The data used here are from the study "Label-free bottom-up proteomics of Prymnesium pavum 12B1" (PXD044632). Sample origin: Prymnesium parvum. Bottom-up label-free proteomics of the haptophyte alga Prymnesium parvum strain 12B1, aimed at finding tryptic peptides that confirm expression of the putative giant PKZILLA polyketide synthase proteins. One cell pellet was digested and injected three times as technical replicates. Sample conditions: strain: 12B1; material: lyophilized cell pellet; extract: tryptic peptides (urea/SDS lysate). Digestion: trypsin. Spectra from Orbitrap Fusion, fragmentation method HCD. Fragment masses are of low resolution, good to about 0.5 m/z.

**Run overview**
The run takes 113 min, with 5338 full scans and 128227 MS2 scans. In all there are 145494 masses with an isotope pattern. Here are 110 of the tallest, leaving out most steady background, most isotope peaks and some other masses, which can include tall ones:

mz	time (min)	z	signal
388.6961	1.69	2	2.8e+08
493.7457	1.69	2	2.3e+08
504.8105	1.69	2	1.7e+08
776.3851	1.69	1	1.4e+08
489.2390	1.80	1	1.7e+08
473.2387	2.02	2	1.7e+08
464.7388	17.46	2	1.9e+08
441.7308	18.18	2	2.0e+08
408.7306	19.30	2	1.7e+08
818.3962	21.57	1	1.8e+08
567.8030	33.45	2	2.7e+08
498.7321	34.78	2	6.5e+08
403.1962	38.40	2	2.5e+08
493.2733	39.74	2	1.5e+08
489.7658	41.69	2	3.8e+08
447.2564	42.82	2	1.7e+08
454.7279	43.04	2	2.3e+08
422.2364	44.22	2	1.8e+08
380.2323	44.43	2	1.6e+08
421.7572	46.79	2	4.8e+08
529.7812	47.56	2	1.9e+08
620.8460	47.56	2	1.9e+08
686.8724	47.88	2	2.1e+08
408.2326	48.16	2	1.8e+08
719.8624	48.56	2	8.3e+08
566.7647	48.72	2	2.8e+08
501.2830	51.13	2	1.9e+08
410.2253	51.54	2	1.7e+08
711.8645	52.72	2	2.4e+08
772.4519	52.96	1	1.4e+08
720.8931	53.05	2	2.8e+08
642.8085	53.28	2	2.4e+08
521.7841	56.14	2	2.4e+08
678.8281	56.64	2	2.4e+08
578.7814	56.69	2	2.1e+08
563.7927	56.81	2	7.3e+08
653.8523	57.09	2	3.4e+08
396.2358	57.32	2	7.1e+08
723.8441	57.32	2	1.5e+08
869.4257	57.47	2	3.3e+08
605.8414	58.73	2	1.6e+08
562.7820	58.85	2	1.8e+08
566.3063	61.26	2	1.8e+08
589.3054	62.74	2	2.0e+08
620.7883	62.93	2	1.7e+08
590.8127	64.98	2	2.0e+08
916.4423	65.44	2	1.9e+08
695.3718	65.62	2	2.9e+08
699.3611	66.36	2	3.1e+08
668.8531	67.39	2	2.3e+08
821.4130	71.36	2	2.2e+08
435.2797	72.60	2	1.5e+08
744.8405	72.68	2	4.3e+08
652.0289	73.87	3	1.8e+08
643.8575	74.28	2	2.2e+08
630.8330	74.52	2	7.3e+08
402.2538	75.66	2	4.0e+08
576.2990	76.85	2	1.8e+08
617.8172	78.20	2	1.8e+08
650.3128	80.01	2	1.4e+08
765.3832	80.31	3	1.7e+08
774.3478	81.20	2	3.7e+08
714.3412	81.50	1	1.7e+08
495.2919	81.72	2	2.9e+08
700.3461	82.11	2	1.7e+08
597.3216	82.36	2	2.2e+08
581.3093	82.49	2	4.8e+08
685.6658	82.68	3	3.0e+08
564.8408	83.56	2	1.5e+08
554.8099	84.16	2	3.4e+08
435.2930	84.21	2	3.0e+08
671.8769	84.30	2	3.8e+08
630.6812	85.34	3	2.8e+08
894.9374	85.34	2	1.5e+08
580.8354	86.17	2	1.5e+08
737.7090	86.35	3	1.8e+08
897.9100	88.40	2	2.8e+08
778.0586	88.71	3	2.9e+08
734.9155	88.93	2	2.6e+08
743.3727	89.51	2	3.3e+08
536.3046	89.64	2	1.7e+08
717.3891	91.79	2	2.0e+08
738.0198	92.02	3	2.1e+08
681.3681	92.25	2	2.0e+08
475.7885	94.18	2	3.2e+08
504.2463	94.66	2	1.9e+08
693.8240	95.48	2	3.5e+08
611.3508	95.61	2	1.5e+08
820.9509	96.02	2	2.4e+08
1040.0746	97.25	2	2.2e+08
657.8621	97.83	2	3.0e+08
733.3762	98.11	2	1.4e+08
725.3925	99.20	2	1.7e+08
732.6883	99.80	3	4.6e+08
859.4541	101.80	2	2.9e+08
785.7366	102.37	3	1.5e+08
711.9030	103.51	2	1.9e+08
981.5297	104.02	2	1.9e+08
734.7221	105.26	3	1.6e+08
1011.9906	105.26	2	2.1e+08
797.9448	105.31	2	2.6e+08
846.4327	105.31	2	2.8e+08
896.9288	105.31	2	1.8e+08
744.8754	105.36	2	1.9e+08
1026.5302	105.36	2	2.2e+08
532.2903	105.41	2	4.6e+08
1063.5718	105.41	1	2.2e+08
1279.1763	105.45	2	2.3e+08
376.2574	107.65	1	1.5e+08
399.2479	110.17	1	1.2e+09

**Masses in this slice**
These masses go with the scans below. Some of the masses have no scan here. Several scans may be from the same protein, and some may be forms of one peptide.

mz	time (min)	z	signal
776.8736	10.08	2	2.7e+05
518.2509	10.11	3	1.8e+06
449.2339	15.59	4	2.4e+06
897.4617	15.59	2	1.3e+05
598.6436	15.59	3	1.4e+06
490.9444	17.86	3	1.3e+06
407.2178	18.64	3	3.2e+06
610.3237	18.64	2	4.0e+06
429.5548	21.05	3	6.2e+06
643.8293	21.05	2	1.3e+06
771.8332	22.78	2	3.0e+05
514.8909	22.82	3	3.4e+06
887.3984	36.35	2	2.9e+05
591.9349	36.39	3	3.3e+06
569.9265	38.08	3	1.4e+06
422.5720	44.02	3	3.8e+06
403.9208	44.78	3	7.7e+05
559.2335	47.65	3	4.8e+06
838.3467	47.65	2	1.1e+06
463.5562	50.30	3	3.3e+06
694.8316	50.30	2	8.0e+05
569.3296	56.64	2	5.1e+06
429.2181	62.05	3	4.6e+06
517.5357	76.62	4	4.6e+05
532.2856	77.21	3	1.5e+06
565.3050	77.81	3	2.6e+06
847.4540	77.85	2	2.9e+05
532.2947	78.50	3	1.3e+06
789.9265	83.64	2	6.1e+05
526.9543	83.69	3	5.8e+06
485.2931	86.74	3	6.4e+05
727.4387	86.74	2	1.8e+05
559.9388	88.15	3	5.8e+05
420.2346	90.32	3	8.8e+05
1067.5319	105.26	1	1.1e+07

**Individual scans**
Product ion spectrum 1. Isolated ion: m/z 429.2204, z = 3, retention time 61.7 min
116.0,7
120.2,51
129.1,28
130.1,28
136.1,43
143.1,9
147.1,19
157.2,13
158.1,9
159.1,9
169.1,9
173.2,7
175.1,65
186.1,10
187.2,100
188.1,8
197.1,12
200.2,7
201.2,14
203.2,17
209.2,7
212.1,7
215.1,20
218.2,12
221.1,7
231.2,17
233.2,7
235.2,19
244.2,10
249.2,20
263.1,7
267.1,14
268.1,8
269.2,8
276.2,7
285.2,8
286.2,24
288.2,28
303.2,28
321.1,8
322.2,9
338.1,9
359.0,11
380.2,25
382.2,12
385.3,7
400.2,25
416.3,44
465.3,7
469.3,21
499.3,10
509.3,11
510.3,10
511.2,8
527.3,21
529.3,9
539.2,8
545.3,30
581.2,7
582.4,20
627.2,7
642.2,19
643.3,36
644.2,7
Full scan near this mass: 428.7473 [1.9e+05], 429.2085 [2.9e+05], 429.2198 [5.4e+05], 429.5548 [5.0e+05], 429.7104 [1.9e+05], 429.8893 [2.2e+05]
What each peak is: imm. F = 120.2, y1-H2O = 157.2, y1 = 175.1, a2 = 215.1, y2-H2O = 285.2, y2-NH3 = 286.2, y2 = 303.2, b3 or y6++ = 380.2, y3 = 416.3, a4 = 499.3, b4-H2O = 509.3, b4 = 527.3, y4 = 545.3, b5 = 642.2
Interpretation: LEHFDVEIQR
Match confidence: secure

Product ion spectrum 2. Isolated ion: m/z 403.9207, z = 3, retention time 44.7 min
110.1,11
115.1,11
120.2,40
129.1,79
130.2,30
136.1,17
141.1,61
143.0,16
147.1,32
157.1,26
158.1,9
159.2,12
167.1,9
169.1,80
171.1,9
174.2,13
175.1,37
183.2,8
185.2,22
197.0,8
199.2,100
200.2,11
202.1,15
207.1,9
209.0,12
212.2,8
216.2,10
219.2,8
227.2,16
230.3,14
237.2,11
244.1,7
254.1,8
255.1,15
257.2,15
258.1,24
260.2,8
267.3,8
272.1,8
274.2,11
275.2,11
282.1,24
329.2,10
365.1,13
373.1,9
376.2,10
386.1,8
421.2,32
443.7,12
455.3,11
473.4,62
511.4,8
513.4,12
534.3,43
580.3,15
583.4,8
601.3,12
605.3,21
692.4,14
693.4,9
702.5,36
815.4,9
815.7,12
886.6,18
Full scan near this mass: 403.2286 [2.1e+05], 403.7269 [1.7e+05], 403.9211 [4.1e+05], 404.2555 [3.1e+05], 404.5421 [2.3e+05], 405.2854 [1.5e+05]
What each peak is: y1-H2O = 129.1, y1 = 147.1, a2 = 199.2, b2 = 227.2, y4++ = 237.2, b5++ = 255.1, y2-H2O = 257.2, y2 = 275.2, y3 = 376.2, y4-H2O = 455.3, y4 = 473.4, y5-H2O = 583.4, y5 = 601.3, y6 = 702.5, y8 = 886.6
Interpretation: LLPALTKPTQK
Match confidence: secure

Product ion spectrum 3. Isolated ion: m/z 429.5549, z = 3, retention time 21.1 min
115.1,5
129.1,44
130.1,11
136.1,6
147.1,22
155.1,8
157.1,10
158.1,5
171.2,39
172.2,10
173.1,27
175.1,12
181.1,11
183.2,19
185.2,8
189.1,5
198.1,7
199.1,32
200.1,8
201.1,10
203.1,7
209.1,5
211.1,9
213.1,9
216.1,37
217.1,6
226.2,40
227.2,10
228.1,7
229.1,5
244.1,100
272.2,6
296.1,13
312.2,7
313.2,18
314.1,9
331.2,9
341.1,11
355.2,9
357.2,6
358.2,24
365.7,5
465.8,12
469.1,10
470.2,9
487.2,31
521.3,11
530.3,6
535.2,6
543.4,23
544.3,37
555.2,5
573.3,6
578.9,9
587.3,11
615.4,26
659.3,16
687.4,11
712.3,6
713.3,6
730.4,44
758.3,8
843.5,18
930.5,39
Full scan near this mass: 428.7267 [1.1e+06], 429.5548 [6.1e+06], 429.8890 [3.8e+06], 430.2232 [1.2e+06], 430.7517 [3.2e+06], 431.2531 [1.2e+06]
What each peak is: y1-H2O = 129.1, y1 = 147.1, b2-NH3 = 211.1, y2-H2O = 226.2, y2 = 244.1, b3 = 357.2, y3 = 358.2, y6++ = 365.7, y4 = 487.2, y9-H2O++ = 521.3, y9++ = 530.3, y10++ = 587.3, y5 = 615.4, y6 = 730.4, y7 = 843.5, y8 = 930.5
Interpretation: INESIDKENPK
Match confidence: secure

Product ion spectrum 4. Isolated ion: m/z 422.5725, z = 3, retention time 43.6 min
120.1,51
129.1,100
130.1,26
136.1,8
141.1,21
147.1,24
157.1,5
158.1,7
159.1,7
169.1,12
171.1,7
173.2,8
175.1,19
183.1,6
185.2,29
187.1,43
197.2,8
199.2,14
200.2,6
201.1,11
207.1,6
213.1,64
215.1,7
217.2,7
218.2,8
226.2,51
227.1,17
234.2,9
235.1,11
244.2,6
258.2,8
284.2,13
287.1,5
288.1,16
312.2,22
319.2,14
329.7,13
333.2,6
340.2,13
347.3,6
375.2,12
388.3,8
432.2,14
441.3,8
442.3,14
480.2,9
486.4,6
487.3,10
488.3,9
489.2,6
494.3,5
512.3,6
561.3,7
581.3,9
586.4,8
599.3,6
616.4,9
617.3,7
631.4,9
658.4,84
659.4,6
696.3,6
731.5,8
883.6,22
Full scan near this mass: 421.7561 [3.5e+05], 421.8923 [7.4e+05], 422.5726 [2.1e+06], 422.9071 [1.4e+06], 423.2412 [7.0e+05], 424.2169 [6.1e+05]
What each peak is: y1-H2O = 129.1, a2 = 141.1, y1 = 147.1, b2 = 169.1, y2-NH3 = 201.1, y2 = 218.2, b3 = 284.2, y3 = 319.2, y6++ = 329.7, y4 = 432.2, y8++ = 442.3, b5 = 480.2, y5 = 561.3, y6 = 658.4, y6 13C = 659.4, y8 = 883.6
Interpretation: APDVPKPELTAK
Match confidence: secure

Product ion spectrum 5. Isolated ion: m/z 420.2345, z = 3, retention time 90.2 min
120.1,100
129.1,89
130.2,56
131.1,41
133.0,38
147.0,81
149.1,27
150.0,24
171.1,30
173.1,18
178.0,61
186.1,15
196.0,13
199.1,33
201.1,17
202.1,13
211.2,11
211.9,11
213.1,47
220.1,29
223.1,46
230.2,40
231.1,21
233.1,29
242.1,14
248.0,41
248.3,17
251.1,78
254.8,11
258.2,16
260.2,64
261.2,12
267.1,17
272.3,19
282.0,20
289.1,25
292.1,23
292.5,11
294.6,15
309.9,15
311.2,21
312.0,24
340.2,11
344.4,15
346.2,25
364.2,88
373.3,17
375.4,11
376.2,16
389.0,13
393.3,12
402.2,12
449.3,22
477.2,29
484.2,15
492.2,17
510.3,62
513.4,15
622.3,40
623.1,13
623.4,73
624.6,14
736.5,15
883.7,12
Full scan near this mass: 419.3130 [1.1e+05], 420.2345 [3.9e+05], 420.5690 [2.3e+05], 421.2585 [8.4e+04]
What each peak is: imm. F = 120.1, y1-H2O = 129.1, y1 = 147.0, a2 = 220.1, b2 = 248.0, y2 = 260.2, y3 = 373.3, b6++ = 375.4, b3 = 376.2, y4 = 510.3, y5 = 623.4, y5 13C = 624.6, y6 = 736.5, y7 = 883.7
Interpretation: SC(+57.02)QFLLHLLK
Match confidence: secure

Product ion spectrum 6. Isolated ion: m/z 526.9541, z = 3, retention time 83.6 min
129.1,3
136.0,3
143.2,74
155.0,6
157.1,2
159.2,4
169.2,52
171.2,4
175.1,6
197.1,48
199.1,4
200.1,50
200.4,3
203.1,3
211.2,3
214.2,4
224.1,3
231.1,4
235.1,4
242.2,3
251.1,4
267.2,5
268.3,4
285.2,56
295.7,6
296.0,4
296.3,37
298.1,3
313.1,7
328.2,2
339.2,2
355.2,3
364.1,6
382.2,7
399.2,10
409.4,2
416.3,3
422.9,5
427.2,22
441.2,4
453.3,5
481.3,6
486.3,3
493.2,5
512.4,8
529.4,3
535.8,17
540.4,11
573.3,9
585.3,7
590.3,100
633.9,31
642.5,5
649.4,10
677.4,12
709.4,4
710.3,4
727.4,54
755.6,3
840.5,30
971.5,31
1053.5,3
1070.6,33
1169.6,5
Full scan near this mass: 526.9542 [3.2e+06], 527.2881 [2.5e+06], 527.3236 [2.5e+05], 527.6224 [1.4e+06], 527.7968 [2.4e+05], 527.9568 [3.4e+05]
What each peak is: b2 = 143.2, y1 = 175.1, b3 = 200.1, a4 = 285.2, b9++ = 427.2, a6 = 481.3, y9++ = 535.8, y5-NH3 = 573.3, y10++ = 585.3, y5 = 590.3, y11++ = 633.9, y6-H2O = 709.4, y6 = 727.4, y7 = 840.5, y8 = 971.5, y9-NH3 = 1053.5, y9 = 1070.6, y10 = 1169.6
Interpretation: AAGIPVVMLHPGFNR
Match confidence: secure

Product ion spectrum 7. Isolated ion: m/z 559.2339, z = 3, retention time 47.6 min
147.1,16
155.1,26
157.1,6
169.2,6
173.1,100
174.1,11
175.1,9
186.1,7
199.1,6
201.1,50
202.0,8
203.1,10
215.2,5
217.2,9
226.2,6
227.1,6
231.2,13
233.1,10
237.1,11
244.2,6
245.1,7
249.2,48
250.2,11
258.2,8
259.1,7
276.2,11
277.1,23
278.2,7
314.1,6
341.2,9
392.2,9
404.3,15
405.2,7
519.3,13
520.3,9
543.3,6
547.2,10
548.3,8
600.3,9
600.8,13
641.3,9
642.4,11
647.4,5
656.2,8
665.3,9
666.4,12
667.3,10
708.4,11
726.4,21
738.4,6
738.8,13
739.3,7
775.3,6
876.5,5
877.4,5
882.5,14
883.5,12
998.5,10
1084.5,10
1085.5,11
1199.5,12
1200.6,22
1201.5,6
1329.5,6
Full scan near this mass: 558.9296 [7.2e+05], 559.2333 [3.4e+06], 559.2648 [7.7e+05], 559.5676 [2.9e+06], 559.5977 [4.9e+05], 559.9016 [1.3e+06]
What each peak is: y1 = 147.1, a2 = 173.1, b2 = 201.1, y2-H2O = 258.2, y2 = 276.2, y3 = 404.3, y4 = 519.3, y10++ = 600.8, y5 = 666.4, y12++ = 738.4, y7 = 882.5, y9 = 1084.5, y10 = 1199.5
Interpretation: AEFEDSDSEFDKEK
Match confidence: secure

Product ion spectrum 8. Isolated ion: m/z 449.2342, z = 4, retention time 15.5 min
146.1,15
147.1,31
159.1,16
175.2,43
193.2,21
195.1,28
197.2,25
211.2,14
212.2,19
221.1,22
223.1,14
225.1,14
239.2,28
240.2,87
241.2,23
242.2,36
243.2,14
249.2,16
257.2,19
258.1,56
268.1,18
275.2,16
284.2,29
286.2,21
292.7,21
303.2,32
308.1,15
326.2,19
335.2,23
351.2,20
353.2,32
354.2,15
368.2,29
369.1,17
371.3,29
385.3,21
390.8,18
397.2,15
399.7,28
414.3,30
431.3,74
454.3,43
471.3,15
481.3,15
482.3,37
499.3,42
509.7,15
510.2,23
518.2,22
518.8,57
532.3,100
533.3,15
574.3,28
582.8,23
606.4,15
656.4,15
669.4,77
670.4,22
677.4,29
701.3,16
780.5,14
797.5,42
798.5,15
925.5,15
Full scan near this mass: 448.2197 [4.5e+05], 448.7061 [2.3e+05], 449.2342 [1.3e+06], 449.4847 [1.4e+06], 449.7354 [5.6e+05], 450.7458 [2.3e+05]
What each peak is: y1 = 175.2, b2 = 242.2, y2-NH3 = 286.2, y2 = 303.2, y5++ = 335.2, b3-H2O = 353.2, b3 = 371.3, y3-NH3 = 414.3, y3 = 431.3, a4 = 471.3, b4-H2O = 481.3, b4-NH3 = 482.3, b4 or b8++ = 499.3, y4 = 532.3, y4 13C = 533.3, y5 = 669.4, y5 13C = 670.4, y6 = 797.5, y6 13C = 798.5, y7 = 925.5
Interpretation: LKEQIEQQQHTQQR
Match confidence: secure

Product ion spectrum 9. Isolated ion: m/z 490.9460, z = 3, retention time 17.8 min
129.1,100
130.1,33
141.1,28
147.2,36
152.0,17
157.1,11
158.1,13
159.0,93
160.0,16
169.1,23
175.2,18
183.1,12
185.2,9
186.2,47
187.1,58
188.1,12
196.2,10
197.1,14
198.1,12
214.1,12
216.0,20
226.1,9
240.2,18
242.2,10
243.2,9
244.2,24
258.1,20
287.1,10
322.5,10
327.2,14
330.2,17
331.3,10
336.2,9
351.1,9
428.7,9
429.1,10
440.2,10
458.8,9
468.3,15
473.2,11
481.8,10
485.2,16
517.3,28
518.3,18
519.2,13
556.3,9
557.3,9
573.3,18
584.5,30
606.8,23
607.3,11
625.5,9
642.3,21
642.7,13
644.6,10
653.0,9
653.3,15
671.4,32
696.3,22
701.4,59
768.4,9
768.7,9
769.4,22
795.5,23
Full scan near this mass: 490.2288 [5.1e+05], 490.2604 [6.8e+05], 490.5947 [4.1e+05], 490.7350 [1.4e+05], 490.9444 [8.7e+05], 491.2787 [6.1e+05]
What each peak is: y1-H2O = 129.1, y1 = 147.2, b3++ = 186.2, y3++ = 187.1, b2 = 242.2, y2 = 244.2, b6++ = 336.2, y7++ = 351.1, b4-NH3 = 468.3, y5-NH3 or a5 = 556.3, y5 = 573.3, b6-H2O = 653.3, b6 = 671.4, y7 = 701.4
Interpretation: KIENVSVGANSKPK
Match confidence: secure

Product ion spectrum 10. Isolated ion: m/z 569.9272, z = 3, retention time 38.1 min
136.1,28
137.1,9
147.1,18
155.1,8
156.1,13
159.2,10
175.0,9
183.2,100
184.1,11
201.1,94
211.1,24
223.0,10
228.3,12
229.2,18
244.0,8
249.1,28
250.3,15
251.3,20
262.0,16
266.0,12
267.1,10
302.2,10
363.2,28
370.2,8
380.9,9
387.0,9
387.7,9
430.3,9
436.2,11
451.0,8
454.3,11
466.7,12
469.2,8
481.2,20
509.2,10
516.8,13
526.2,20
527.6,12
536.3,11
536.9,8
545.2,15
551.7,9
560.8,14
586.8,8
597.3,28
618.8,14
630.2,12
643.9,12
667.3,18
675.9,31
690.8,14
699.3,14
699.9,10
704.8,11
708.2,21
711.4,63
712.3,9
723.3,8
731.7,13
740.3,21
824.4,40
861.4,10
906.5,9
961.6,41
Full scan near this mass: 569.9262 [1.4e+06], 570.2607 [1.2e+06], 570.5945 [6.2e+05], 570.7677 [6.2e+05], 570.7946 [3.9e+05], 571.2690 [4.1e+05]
What each peak is: imm. Y = 136.1, y1 = 175.0, a2 = 201.1, b2-H2O = 211.1, b2 = 229.2, y2 = 262.0, y3 = 363.2, y12+++ = 451.0, y8++ = 481.2, y9++ = 516.8, y4 = 526.2, y10++ = 545.2, y5 = 597.3, y11++ = 618.8, y12++ = 675.9, y6 = 711.4, y6 13C = 712.3, y7 = 824.4, y8 = 961.6
Interpretation: EVENM(+15.99)GAHLNAYTSR
Match confidence: secure

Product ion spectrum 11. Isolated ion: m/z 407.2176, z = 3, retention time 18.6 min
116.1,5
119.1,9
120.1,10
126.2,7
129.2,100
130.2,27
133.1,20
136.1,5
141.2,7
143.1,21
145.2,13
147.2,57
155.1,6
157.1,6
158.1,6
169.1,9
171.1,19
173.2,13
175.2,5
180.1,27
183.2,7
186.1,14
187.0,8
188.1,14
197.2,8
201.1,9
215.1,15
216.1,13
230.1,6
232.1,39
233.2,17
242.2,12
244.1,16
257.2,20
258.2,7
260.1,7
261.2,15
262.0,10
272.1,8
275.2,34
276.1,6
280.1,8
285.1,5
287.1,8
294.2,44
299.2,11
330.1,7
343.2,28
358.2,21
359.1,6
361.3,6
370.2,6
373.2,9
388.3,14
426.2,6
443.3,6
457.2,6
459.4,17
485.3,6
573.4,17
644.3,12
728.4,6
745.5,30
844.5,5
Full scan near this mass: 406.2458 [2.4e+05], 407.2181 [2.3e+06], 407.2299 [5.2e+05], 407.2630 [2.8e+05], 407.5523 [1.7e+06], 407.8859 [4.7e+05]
What each peak is: y1-H2O = 129.2, y1 = 147.2, a2 = 188.1, y4++ = 230.1, y2-H2O = 257.2, y2 = 275.2, y5++ = 287.1, b3-H2O = 358.2, y7++ = 373.2, y3 = 388.3, b4-H2O = 457.2, y4 = 459.4, y5 = 573.4, y6 = 644.3, y7-NH3 = 728.4, y7 = 745.5, y8 = 844.5
Interpretation: NTC(+57.02)VTANAIKK
Match confidence: secure

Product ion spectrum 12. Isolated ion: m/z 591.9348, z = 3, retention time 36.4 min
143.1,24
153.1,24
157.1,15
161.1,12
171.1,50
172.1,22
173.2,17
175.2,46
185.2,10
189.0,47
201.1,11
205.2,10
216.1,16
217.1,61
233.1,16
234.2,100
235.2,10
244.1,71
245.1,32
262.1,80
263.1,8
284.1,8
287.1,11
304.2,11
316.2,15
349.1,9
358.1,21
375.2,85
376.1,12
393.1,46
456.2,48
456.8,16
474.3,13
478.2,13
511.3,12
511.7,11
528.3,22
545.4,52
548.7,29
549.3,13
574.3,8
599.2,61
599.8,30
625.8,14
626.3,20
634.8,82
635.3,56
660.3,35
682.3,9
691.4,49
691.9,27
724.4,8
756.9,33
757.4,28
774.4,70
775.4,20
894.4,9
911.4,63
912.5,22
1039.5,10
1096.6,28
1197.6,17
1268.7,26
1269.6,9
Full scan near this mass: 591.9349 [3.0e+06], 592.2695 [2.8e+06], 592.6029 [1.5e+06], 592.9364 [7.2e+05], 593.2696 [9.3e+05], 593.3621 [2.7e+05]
What each peak is: y1-H2O = 157.1, y1 = 175.2, a2 = 234.2, b2-H2O = 244.1, b2 = 262.1, y2-NH3 = 287.1, y2 = 304.2, y3 = 375.2, y3 13C = 376.1, b3 = 393.1, y8++ = 456.2, y4 = 474.3, a4 = 478.2, y9-H2O++ = 511.3, y5-NH3 = 528.3, y5 = 545.4, y10++ or b10-H2O++ = 548.7, y11++ = 599.2, y12-H2O++ = 625.8, y12++ = 634.8, y6 = 660.3, y13-H2O++ = 682.3, y13++ = 691.4, y14++ = 756.9, y7 = 774.4, y7 13C = 775.4, y8-NH3 = 894.4, y8 = 911.4, y8 13C = 912.5, y9 = 1039.5, y10 = 1096.6, y11 = 1197.6, y12 = 1268.7, y12 13C = 1269.6
Interpretation: C(+57.02)TMIATGQHNDAVAER
Match confidence: secure

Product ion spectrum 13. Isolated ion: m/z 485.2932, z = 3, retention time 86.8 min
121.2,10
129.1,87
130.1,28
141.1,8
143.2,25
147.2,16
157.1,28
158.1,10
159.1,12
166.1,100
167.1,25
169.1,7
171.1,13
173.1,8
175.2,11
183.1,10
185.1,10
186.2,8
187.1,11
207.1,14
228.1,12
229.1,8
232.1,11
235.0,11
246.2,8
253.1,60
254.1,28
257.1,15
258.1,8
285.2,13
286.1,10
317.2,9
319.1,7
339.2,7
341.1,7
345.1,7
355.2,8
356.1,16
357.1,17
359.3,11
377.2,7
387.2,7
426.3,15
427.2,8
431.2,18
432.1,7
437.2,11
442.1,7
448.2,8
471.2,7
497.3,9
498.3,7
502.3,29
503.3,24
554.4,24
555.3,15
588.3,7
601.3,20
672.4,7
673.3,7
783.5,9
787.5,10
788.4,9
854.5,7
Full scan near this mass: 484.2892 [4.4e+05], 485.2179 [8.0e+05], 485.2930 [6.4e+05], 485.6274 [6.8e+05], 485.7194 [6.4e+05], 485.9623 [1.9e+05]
What each peak is: y1-H2O = 129.1, y1 = 147.2, b3++ = 157.1, b2-NH3 = 183.1, y2 = 246.2, y3 = 317.2, b4 = 426.3, y4 = 431.2, y4 13C = 432.1, b5 = 497.3, y5 = 502.3, b6 = 554.4, y6 = 601.3, y7 = 672.4, y8 = 787.5
Interpretation: KALLAGIDAVANAVK
Match confidence: secure

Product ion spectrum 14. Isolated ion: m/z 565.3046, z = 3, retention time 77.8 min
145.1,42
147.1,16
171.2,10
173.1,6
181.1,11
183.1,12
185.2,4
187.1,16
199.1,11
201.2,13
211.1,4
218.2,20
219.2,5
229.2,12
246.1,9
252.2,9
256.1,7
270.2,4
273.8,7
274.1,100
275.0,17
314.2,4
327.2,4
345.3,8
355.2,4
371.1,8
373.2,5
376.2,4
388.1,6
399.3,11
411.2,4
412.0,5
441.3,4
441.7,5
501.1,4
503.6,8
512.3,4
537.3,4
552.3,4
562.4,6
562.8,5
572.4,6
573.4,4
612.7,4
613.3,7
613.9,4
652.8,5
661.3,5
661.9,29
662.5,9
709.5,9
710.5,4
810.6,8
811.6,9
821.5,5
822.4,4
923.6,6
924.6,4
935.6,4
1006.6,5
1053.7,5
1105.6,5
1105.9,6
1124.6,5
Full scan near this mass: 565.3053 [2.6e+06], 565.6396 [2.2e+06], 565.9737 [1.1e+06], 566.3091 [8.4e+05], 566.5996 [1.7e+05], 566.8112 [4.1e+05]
What each peak is: b2 = 145.1, y1 = 147.1, b4++ = 187.1, y2-NH3 = 201.2, y2 = 218.2, a3 = 246.1, b3-H2O = 256.1, b3 = 274.1, b4 = 373.2, y6 = 572.4, y13++ = 661.3, y7 = 709.5, y7 13C = 710.5, y8 = 810.6, y9 = 923.6, y9 13C = 924.6
Interpretation: SGEVPTAELTHAIAVAK
Match confidence: secure

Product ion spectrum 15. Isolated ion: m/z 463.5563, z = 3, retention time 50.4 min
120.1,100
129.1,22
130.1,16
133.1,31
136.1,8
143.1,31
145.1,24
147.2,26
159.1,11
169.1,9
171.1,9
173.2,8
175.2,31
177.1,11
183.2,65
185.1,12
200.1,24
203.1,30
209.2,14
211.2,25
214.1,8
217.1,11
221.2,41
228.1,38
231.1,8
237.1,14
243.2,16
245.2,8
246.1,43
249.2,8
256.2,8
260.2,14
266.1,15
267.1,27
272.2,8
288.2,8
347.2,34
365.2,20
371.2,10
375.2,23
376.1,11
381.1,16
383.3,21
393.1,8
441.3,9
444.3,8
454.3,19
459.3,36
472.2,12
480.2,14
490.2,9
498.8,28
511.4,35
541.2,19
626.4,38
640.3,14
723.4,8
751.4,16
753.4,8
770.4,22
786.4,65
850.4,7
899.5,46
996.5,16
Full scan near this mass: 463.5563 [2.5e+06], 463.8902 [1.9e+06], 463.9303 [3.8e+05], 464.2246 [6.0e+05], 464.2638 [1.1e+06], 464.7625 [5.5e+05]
What each peak is: imm. F = 120.1, y1-H2O = 129.1, b2 = 145.1, y1 = 147.2, b3 or y2 = 246.1, y5++ = 256.2, y3-H2O or a4 = 365.2, b4-H2O = 375.2, y3 = 383.3, b4 = 393.1, y4 = 454.3, b9-H2O++ = 459.3, b5-H2O = 472.2, b5 = 490.2, y9++ = 498.8, y5 = 511.4, y6 = 626.4, y7 = 786.4, a8 = 850.4, y8 = 899.5, y9 = 996.5
Interpretation: SGTFPLC(+57.02)DGAHVK
Match confidence: secure

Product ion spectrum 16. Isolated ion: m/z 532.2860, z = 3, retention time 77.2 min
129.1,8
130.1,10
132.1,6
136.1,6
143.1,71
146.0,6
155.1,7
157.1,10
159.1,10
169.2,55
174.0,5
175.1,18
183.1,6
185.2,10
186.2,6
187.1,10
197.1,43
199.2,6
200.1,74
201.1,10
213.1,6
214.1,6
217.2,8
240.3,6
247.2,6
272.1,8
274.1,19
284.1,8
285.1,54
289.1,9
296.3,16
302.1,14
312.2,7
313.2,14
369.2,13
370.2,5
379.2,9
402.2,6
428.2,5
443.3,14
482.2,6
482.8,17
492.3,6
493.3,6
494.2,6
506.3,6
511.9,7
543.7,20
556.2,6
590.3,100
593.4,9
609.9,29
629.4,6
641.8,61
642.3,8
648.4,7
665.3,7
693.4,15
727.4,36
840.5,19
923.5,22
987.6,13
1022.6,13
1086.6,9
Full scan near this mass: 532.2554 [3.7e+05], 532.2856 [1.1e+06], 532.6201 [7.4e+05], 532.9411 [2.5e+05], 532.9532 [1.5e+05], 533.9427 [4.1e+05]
Compared with scan 6, this peptide measures about 16.00 Da heavier. Shared peaks include that scan's b2, b3, y1, y5, y6 and y7. Moved by the same mass, divided by the ion's charge: that scan's y9 to 1086.6, y9++ to 543.7, y10++ to 593.4, y11++ to 641.8.
What each peak is: b2 = 143.1, y1-H2O or b4++ = 157.1, y1 = 175.1, b3 = 200.1, y4++ = 247.2, y2-NH3 = 272.1, y2 = 289.1, b4 = 313.2, b8-H2O++ = 369.2, y9++ = 543.7, y5 = 590.3, y10++ = 593.4, y11++ = 641.8, y6 = 727.4, y7 = 840.5, y8 or b10-H2O = 987.6, y9 = 1086.6
Interpretation: AAGIPVVM(+15.99)LHPGFNR
Match confidence: secure

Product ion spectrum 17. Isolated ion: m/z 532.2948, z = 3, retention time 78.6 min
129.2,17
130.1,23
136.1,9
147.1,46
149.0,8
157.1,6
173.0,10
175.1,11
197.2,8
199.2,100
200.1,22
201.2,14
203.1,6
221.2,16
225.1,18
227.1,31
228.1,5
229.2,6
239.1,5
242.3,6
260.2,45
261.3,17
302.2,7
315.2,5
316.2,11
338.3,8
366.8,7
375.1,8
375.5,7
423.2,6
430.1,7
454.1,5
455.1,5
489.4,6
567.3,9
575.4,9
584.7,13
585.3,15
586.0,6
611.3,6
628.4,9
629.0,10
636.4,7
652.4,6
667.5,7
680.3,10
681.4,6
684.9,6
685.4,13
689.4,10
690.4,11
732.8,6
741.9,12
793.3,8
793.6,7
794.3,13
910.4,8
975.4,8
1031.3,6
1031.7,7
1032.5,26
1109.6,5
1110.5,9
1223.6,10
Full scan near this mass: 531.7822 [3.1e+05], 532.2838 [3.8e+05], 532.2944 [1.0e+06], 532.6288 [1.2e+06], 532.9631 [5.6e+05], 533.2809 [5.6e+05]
What each peak is: y1-H2O = 129.2, y1-NH3 = 130.1, y1 = 147.1, a2 = 199.2, b2 = 227.1, y2-H2O = 242.3, y2 = 260.2, y3 = 375.1, b9++ = 454.1, y5 = 575.4, y11++ = 584.7, y12++ = 628.4, y13++ = 684.9, y6 = 689.4, b8 = 793.3, y10 = 1031.7
Interpretation: LLLSHGGDINSLDIK
Match confidence: secure

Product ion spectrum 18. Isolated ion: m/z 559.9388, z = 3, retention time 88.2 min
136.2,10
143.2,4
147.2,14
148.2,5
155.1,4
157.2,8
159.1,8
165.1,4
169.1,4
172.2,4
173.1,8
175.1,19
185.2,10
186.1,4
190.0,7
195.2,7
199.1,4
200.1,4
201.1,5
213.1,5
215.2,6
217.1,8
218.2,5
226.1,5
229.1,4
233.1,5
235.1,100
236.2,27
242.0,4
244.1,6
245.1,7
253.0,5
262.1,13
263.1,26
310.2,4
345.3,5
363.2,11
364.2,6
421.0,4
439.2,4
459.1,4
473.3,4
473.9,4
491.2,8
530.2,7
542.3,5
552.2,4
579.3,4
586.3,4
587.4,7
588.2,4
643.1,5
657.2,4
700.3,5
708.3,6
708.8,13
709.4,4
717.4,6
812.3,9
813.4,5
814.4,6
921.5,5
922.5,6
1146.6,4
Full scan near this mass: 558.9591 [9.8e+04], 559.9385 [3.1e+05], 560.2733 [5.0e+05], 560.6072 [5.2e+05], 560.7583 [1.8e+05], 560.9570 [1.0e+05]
What each peak is: y1 = 147.2, y3-H2O++ = 173.1, a2 = 235.1, y2-H2O = 244.1, y2 = 262.1, b2 = 263.1, y3 = 363.2, y4-H2O = 473.3, y4 = 491.2, y5-H2O = 586.3, y12++ = 708.3, y6 = 717.4, b7 = 814.4, y8 = 921.5
Interpretation: DFIEDHGFLIQTDK
Match confidence: secure

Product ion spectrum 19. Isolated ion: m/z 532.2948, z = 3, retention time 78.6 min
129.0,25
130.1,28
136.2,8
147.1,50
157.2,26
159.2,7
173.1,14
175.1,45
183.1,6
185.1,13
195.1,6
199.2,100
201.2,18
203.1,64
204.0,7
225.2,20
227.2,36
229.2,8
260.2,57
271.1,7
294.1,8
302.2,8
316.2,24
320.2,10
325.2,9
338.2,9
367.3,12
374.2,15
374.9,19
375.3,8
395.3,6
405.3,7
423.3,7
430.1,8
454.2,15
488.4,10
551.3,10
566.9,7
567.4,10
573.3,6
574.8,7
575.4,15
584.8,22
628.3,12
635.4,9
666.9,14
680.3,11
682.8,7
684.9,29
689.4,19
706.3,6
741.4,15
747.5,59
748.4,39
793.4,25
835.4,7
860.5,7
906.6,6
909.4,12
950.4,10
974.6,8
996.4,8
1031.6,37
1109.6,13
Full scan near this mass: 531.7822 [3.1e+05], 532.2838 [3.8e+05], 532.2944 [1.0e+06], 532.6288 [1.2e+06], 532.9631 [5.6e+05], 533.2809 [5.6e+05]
Same precursor as scan 17 and at about the same time. Shared peaks include scan 17's y1, y2, y5, y6, y10, y11++, y12++ and y13++.
What each peak is: y1-H2O = 129.0, y1-NH3 = 130.1, y1 = 147.1, a2 = 199.2, b2 = 227.2, y2 = 260.2, b9++ = 454.2, y4 = 488.4, y5 = 575.4, y11++ = 584.8, y12++ = 628.3, y13++ = 684.9, y6 = 689.4, y14++ = 741.4, b8 = 793.4, b9 = 906.6, y9 = 974.6, y10 = 1031.6
Interpretation: LLLSHGGDINSLDIK
Match confidence: secure

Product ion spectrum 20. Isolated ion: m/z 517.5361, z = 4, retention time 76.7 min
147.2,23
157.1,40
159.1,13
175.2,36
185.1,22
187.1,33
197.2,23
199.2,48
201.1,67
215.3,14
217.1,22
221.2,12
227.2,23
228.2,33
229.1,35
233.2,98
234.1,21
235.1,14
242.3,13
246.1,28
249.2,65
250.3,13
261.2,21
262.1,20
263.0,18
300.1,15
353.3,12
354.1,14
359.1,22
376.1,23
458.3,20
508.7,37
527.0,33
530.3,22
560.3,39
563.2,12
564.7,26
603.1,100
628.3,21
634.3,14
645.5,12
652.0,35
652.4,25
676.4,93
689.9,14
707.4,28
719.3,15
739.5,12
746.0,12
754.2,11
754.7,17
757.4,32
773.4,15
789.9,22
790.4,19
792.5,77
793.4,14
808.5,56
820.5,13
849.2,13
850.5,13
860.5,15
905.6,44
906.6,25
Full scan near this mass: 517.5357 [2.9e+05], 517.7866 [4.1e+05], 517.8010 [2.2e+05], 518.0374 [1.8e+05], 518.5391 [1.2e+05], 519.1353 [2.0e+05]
What each peak is: y1-H2O = 157.1, y1 = 175.2, a2 = 233.2, b2 = 261.2, b3 = 376.1, y14+++ = 527.0, b5 = 560.3, b10++ or y15+++ = 564.7, y16+++ = 603.1, y5 = 628.3, y17+++ = 652.0, y12++ = 689.9, y13++ = 754.7, y14++ = 789.9, b15++ or y7-H2O = 820.5
Interpretation: LFDLAEGERPTPLVTRPR
Match confidence: secure

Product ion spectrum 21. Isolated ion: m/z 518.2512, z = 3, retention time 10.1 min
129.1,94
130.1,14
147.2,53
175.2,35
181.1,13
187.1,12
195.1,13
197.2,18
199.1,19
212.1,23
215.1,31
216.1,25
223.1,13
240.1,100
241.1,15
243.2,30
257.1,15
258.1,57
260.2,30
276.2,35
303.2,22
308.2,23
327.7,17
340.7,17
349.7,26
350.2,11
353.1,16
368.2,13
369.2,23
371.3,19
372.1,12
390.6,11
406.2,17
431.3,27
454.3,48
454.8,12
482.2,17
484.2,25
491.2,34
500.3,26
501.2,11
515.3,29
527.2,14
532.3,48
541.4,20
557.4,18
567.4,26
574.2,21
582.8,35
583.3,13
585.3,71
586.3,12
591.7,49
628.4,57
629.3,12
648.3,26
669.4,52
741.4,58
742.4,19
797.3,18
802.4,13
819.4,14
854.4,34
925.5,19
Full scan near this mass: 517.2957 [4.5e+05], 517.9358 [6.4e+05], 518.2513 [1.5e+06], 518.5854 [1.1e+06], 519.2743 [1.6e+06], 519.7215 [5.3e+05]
Compared with scan 8, the neutral mass is about 241.18 Da lighter. The peaks in common include that scan's y1, y2, y3, y4, y5 and y7.
What each peak is: y1 = 175.2, b2-H2O = 240.1, b2 = 258.1, y2 = 303.2, b3 = 371.3, y3 = 431.3, b4 = 500.3, b4 13C = 501.2, y4-NH3 = 515.3, y8++ = 527.2, y4 = 532.3, y9++ = 591.7, b5 = 628.4, b5 13C = 629.3, y10++ = 648.3, y5 = 669.4, y7 = 925.5
Interpretation: EQIEQQQHTQQR
Match confidence: secure

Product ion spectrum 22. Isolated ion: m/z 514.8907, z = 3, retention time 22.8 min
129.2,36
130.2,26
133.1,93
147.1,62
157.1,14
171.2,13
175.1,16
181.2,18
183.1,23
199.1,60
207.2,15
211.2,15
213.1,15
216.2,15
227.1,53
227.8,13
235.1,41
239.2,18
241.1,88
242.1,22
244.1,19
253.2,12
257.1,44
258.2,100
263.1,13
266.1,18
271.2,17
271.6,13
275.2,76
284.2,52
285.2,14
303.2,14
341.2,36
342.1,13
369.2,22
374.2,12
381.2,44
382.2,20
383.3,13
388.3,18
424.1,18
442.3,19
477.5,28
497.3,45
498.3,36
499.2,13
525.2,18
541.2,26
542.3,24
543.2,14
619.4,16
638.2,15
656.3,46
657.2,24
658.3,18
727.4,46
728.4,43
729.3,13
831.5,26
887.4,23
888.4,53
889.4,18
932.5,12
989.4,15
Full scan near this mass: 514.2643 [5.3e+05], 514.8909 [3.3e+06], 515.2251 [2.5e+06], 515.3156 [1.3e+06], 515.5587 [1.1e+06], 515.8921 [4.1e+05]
What each peak is: y1-H2O = 129.2, y1 = 147.1, a2 = 183.1, b2 = 211.2, y4++ = 271.2, y2 = 284.2, y3 = 381.2, y4 = 541.2, y5 = 656.3, y5 13C = 657.2, y6 = 727.4, b8 or y7 = 887.4
Interpretation: LPENTTC(+57.02)ADC(+57.02)PHK
Match confidence: secure

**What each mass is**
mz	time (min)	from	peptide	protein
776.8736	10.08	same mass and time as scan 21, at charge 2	EQIEQQQHTQQR	SAM domain-containing protein (A0AB34K6Q6)
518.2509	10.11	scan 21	EQIEQQQHTQQR	SAM domain-containing protein (A0AB34K6Q6)
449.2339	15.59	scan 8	LKEQIEQQQHTQQR	SAM domain-containing protein (A0AB34K6Q6)
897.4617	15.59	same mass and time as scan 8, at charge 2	LKEQIEQQQHTQQR	SAM domain-containing protein (A0AB34K6Q6)
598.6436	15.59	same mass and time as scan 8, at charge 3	LKEQIEQQQHTQQR	SAM domain-containing protein (A0AB34K6Q6)
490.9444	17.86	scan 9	KIENVSVGANSKPK	Peptidyl-prolyl cis-trans isomerase (A0AB34J645)
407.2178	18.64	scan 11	NTC(+57.02)VTANAIKK	60S ribosomal protein L17 (A0AB34JNP1)
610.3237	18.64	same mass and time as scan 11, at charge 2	NTC(+57.02)VTANAIKK	60S ribosomal protein L17 (A0AB34JNP1)
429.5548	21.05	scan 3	INESIDKENPK	Iron-binding zinc finger CDGSH type domain-containing protein (A0AB34JVG3)
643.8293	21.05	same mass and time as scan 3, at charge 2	INESIDKENPK	Iron-binding zinc finger CDGSH type domain-containing protein (A0AB34JVG3)
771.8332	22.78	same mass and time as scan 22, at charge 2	LPENTTC(+57.02)ADC(+57.02)PHK	Arf-GAP domain-containing protein (A0AB34J5G3)
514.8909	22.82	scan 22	LPENTTC(+57.02)ADC(+57.02)PHK	Arf-GAP domain-containing protein (A0AB34J5G3)
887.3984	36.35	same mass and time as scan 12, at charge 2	C(+57.02)TMIATGQHNDAVAER	Uncharacterized protein (A0AB34JUF9)
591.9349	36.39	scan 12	C(+57.02)TMIATGQHNDAVAER	Uncharacterized protein (A0AB34JUF9)
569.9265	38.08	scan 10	EVENM(+15.99)GAHLNAYTSR	Mitochondrial-processing peptidase subunit beta (A0AB34JEX8)
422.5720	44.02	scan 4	APDVPKPELTAK	NAC-A/B domain-containing protein (A0AB34JX86)
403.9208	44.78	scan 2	LLPALTKPTQK	MHD domain-containing protein (A0AB34K5U6)
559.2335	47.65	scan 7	AEFEDSDSEFDKEK	Uncharacterized protein (A0AB34JUF9)
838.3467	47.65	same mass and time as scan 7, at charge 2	AEFEDSDSEFDKEK	Uncharacterized protein (A0AB34JUF9)
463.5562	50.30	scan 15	SGTFPLC(+57.02)DGAHVK	Iron-binding zinc finger CDGSH type domain-containing protein (A0AB34JVG3)
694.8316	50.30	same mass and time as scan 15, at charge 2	SGTFPLC(+57.02)DGAHVK	Iron-binding zinc finger CDGSH type domain-containing protein (A0AB34JVG3)
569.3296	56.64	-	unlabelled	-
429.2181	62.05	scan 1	LEHFDVEIQR	IPT/TIG domain-containing protein (A0AB34JN64)
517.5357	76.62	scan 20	LFDLAEGERPTPLVTRPR	DNA-directed RNA polymerases I and III subunit RPAC1 (A0AB34JA30)
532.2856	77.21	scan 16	AAGIPVVM(+15.99)LHPGFNR	Protochlorophyllide reductase (A0AB34IXR2)
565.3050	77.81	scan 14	SGEVPTAELTHAIAVAK	Acyl-CoA oxidase/dehydrogenase middle domain-containing protein (A0AB34JNF1)
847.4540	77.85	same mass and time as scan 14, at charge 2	SGEVPTAELTHAIAVAK	Acyl-CoA oxidase/dehydrogenase middle domain-containing protein (A0AB34JNF1)
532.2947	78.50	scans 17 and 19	LLLSHGGDINSLDIK	Palmitoyltransferase (A0AB34J732)
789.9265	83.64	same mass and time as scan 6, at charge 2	AAGIPVVMLHPGFNR	Protochlorophyllide reductase (A0AB34IXR2)
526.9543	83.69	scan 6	AAGIPVVMLHPGFNR	Protochlorophyllide reductase (A0AB34IXR2)
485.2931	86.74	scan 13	KALLAGIDAVANAVK	Uncharacterized protein (A0AB34JUF9)
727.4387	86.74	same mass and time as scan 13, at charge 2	KALLAGIDAVANAVK	Uncharacterized protein (A0AB34JUF9)
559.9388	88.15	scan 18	DFIEDHGFLIQTDK	Uncharacterized protein (A0AB34K1P7)
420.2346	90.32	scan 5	SC(+57.02)QFLLHLLK	60S ribosomal protein L17 (A0AB34JNP1)
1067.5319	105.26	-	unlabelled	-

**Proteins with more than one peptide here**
- Scans 3 and 15: 2 peptides of Iron-binding zinc finger CDGSH type domain-containing protein (AB1Y20_014871, A0AB34JVG3). These scans cover residues 37-47 and 70-82 of its 98 residues.
- Scans 5 and 11: 2 peptides of 60S ribosomal protein L17 (AB1Y20_017522, A0AB34JNP1). These scans cover residues 28-38 and 87-96 of its 185 residues.
- Scans 7, 12 and 13: 3 peptides of Uncharacterized protein (AB1Y20_020727, A0AB34JUF9). These scans cover residues 39-53, 354-369 and 375-388 of its 592 residues.
- Scans 8 and 21: 2 peptides of SAM domain-containing protein (AB1Y20_010210, A0AB34K6Q6). These scans cover residues 165-178 of its 460 residues.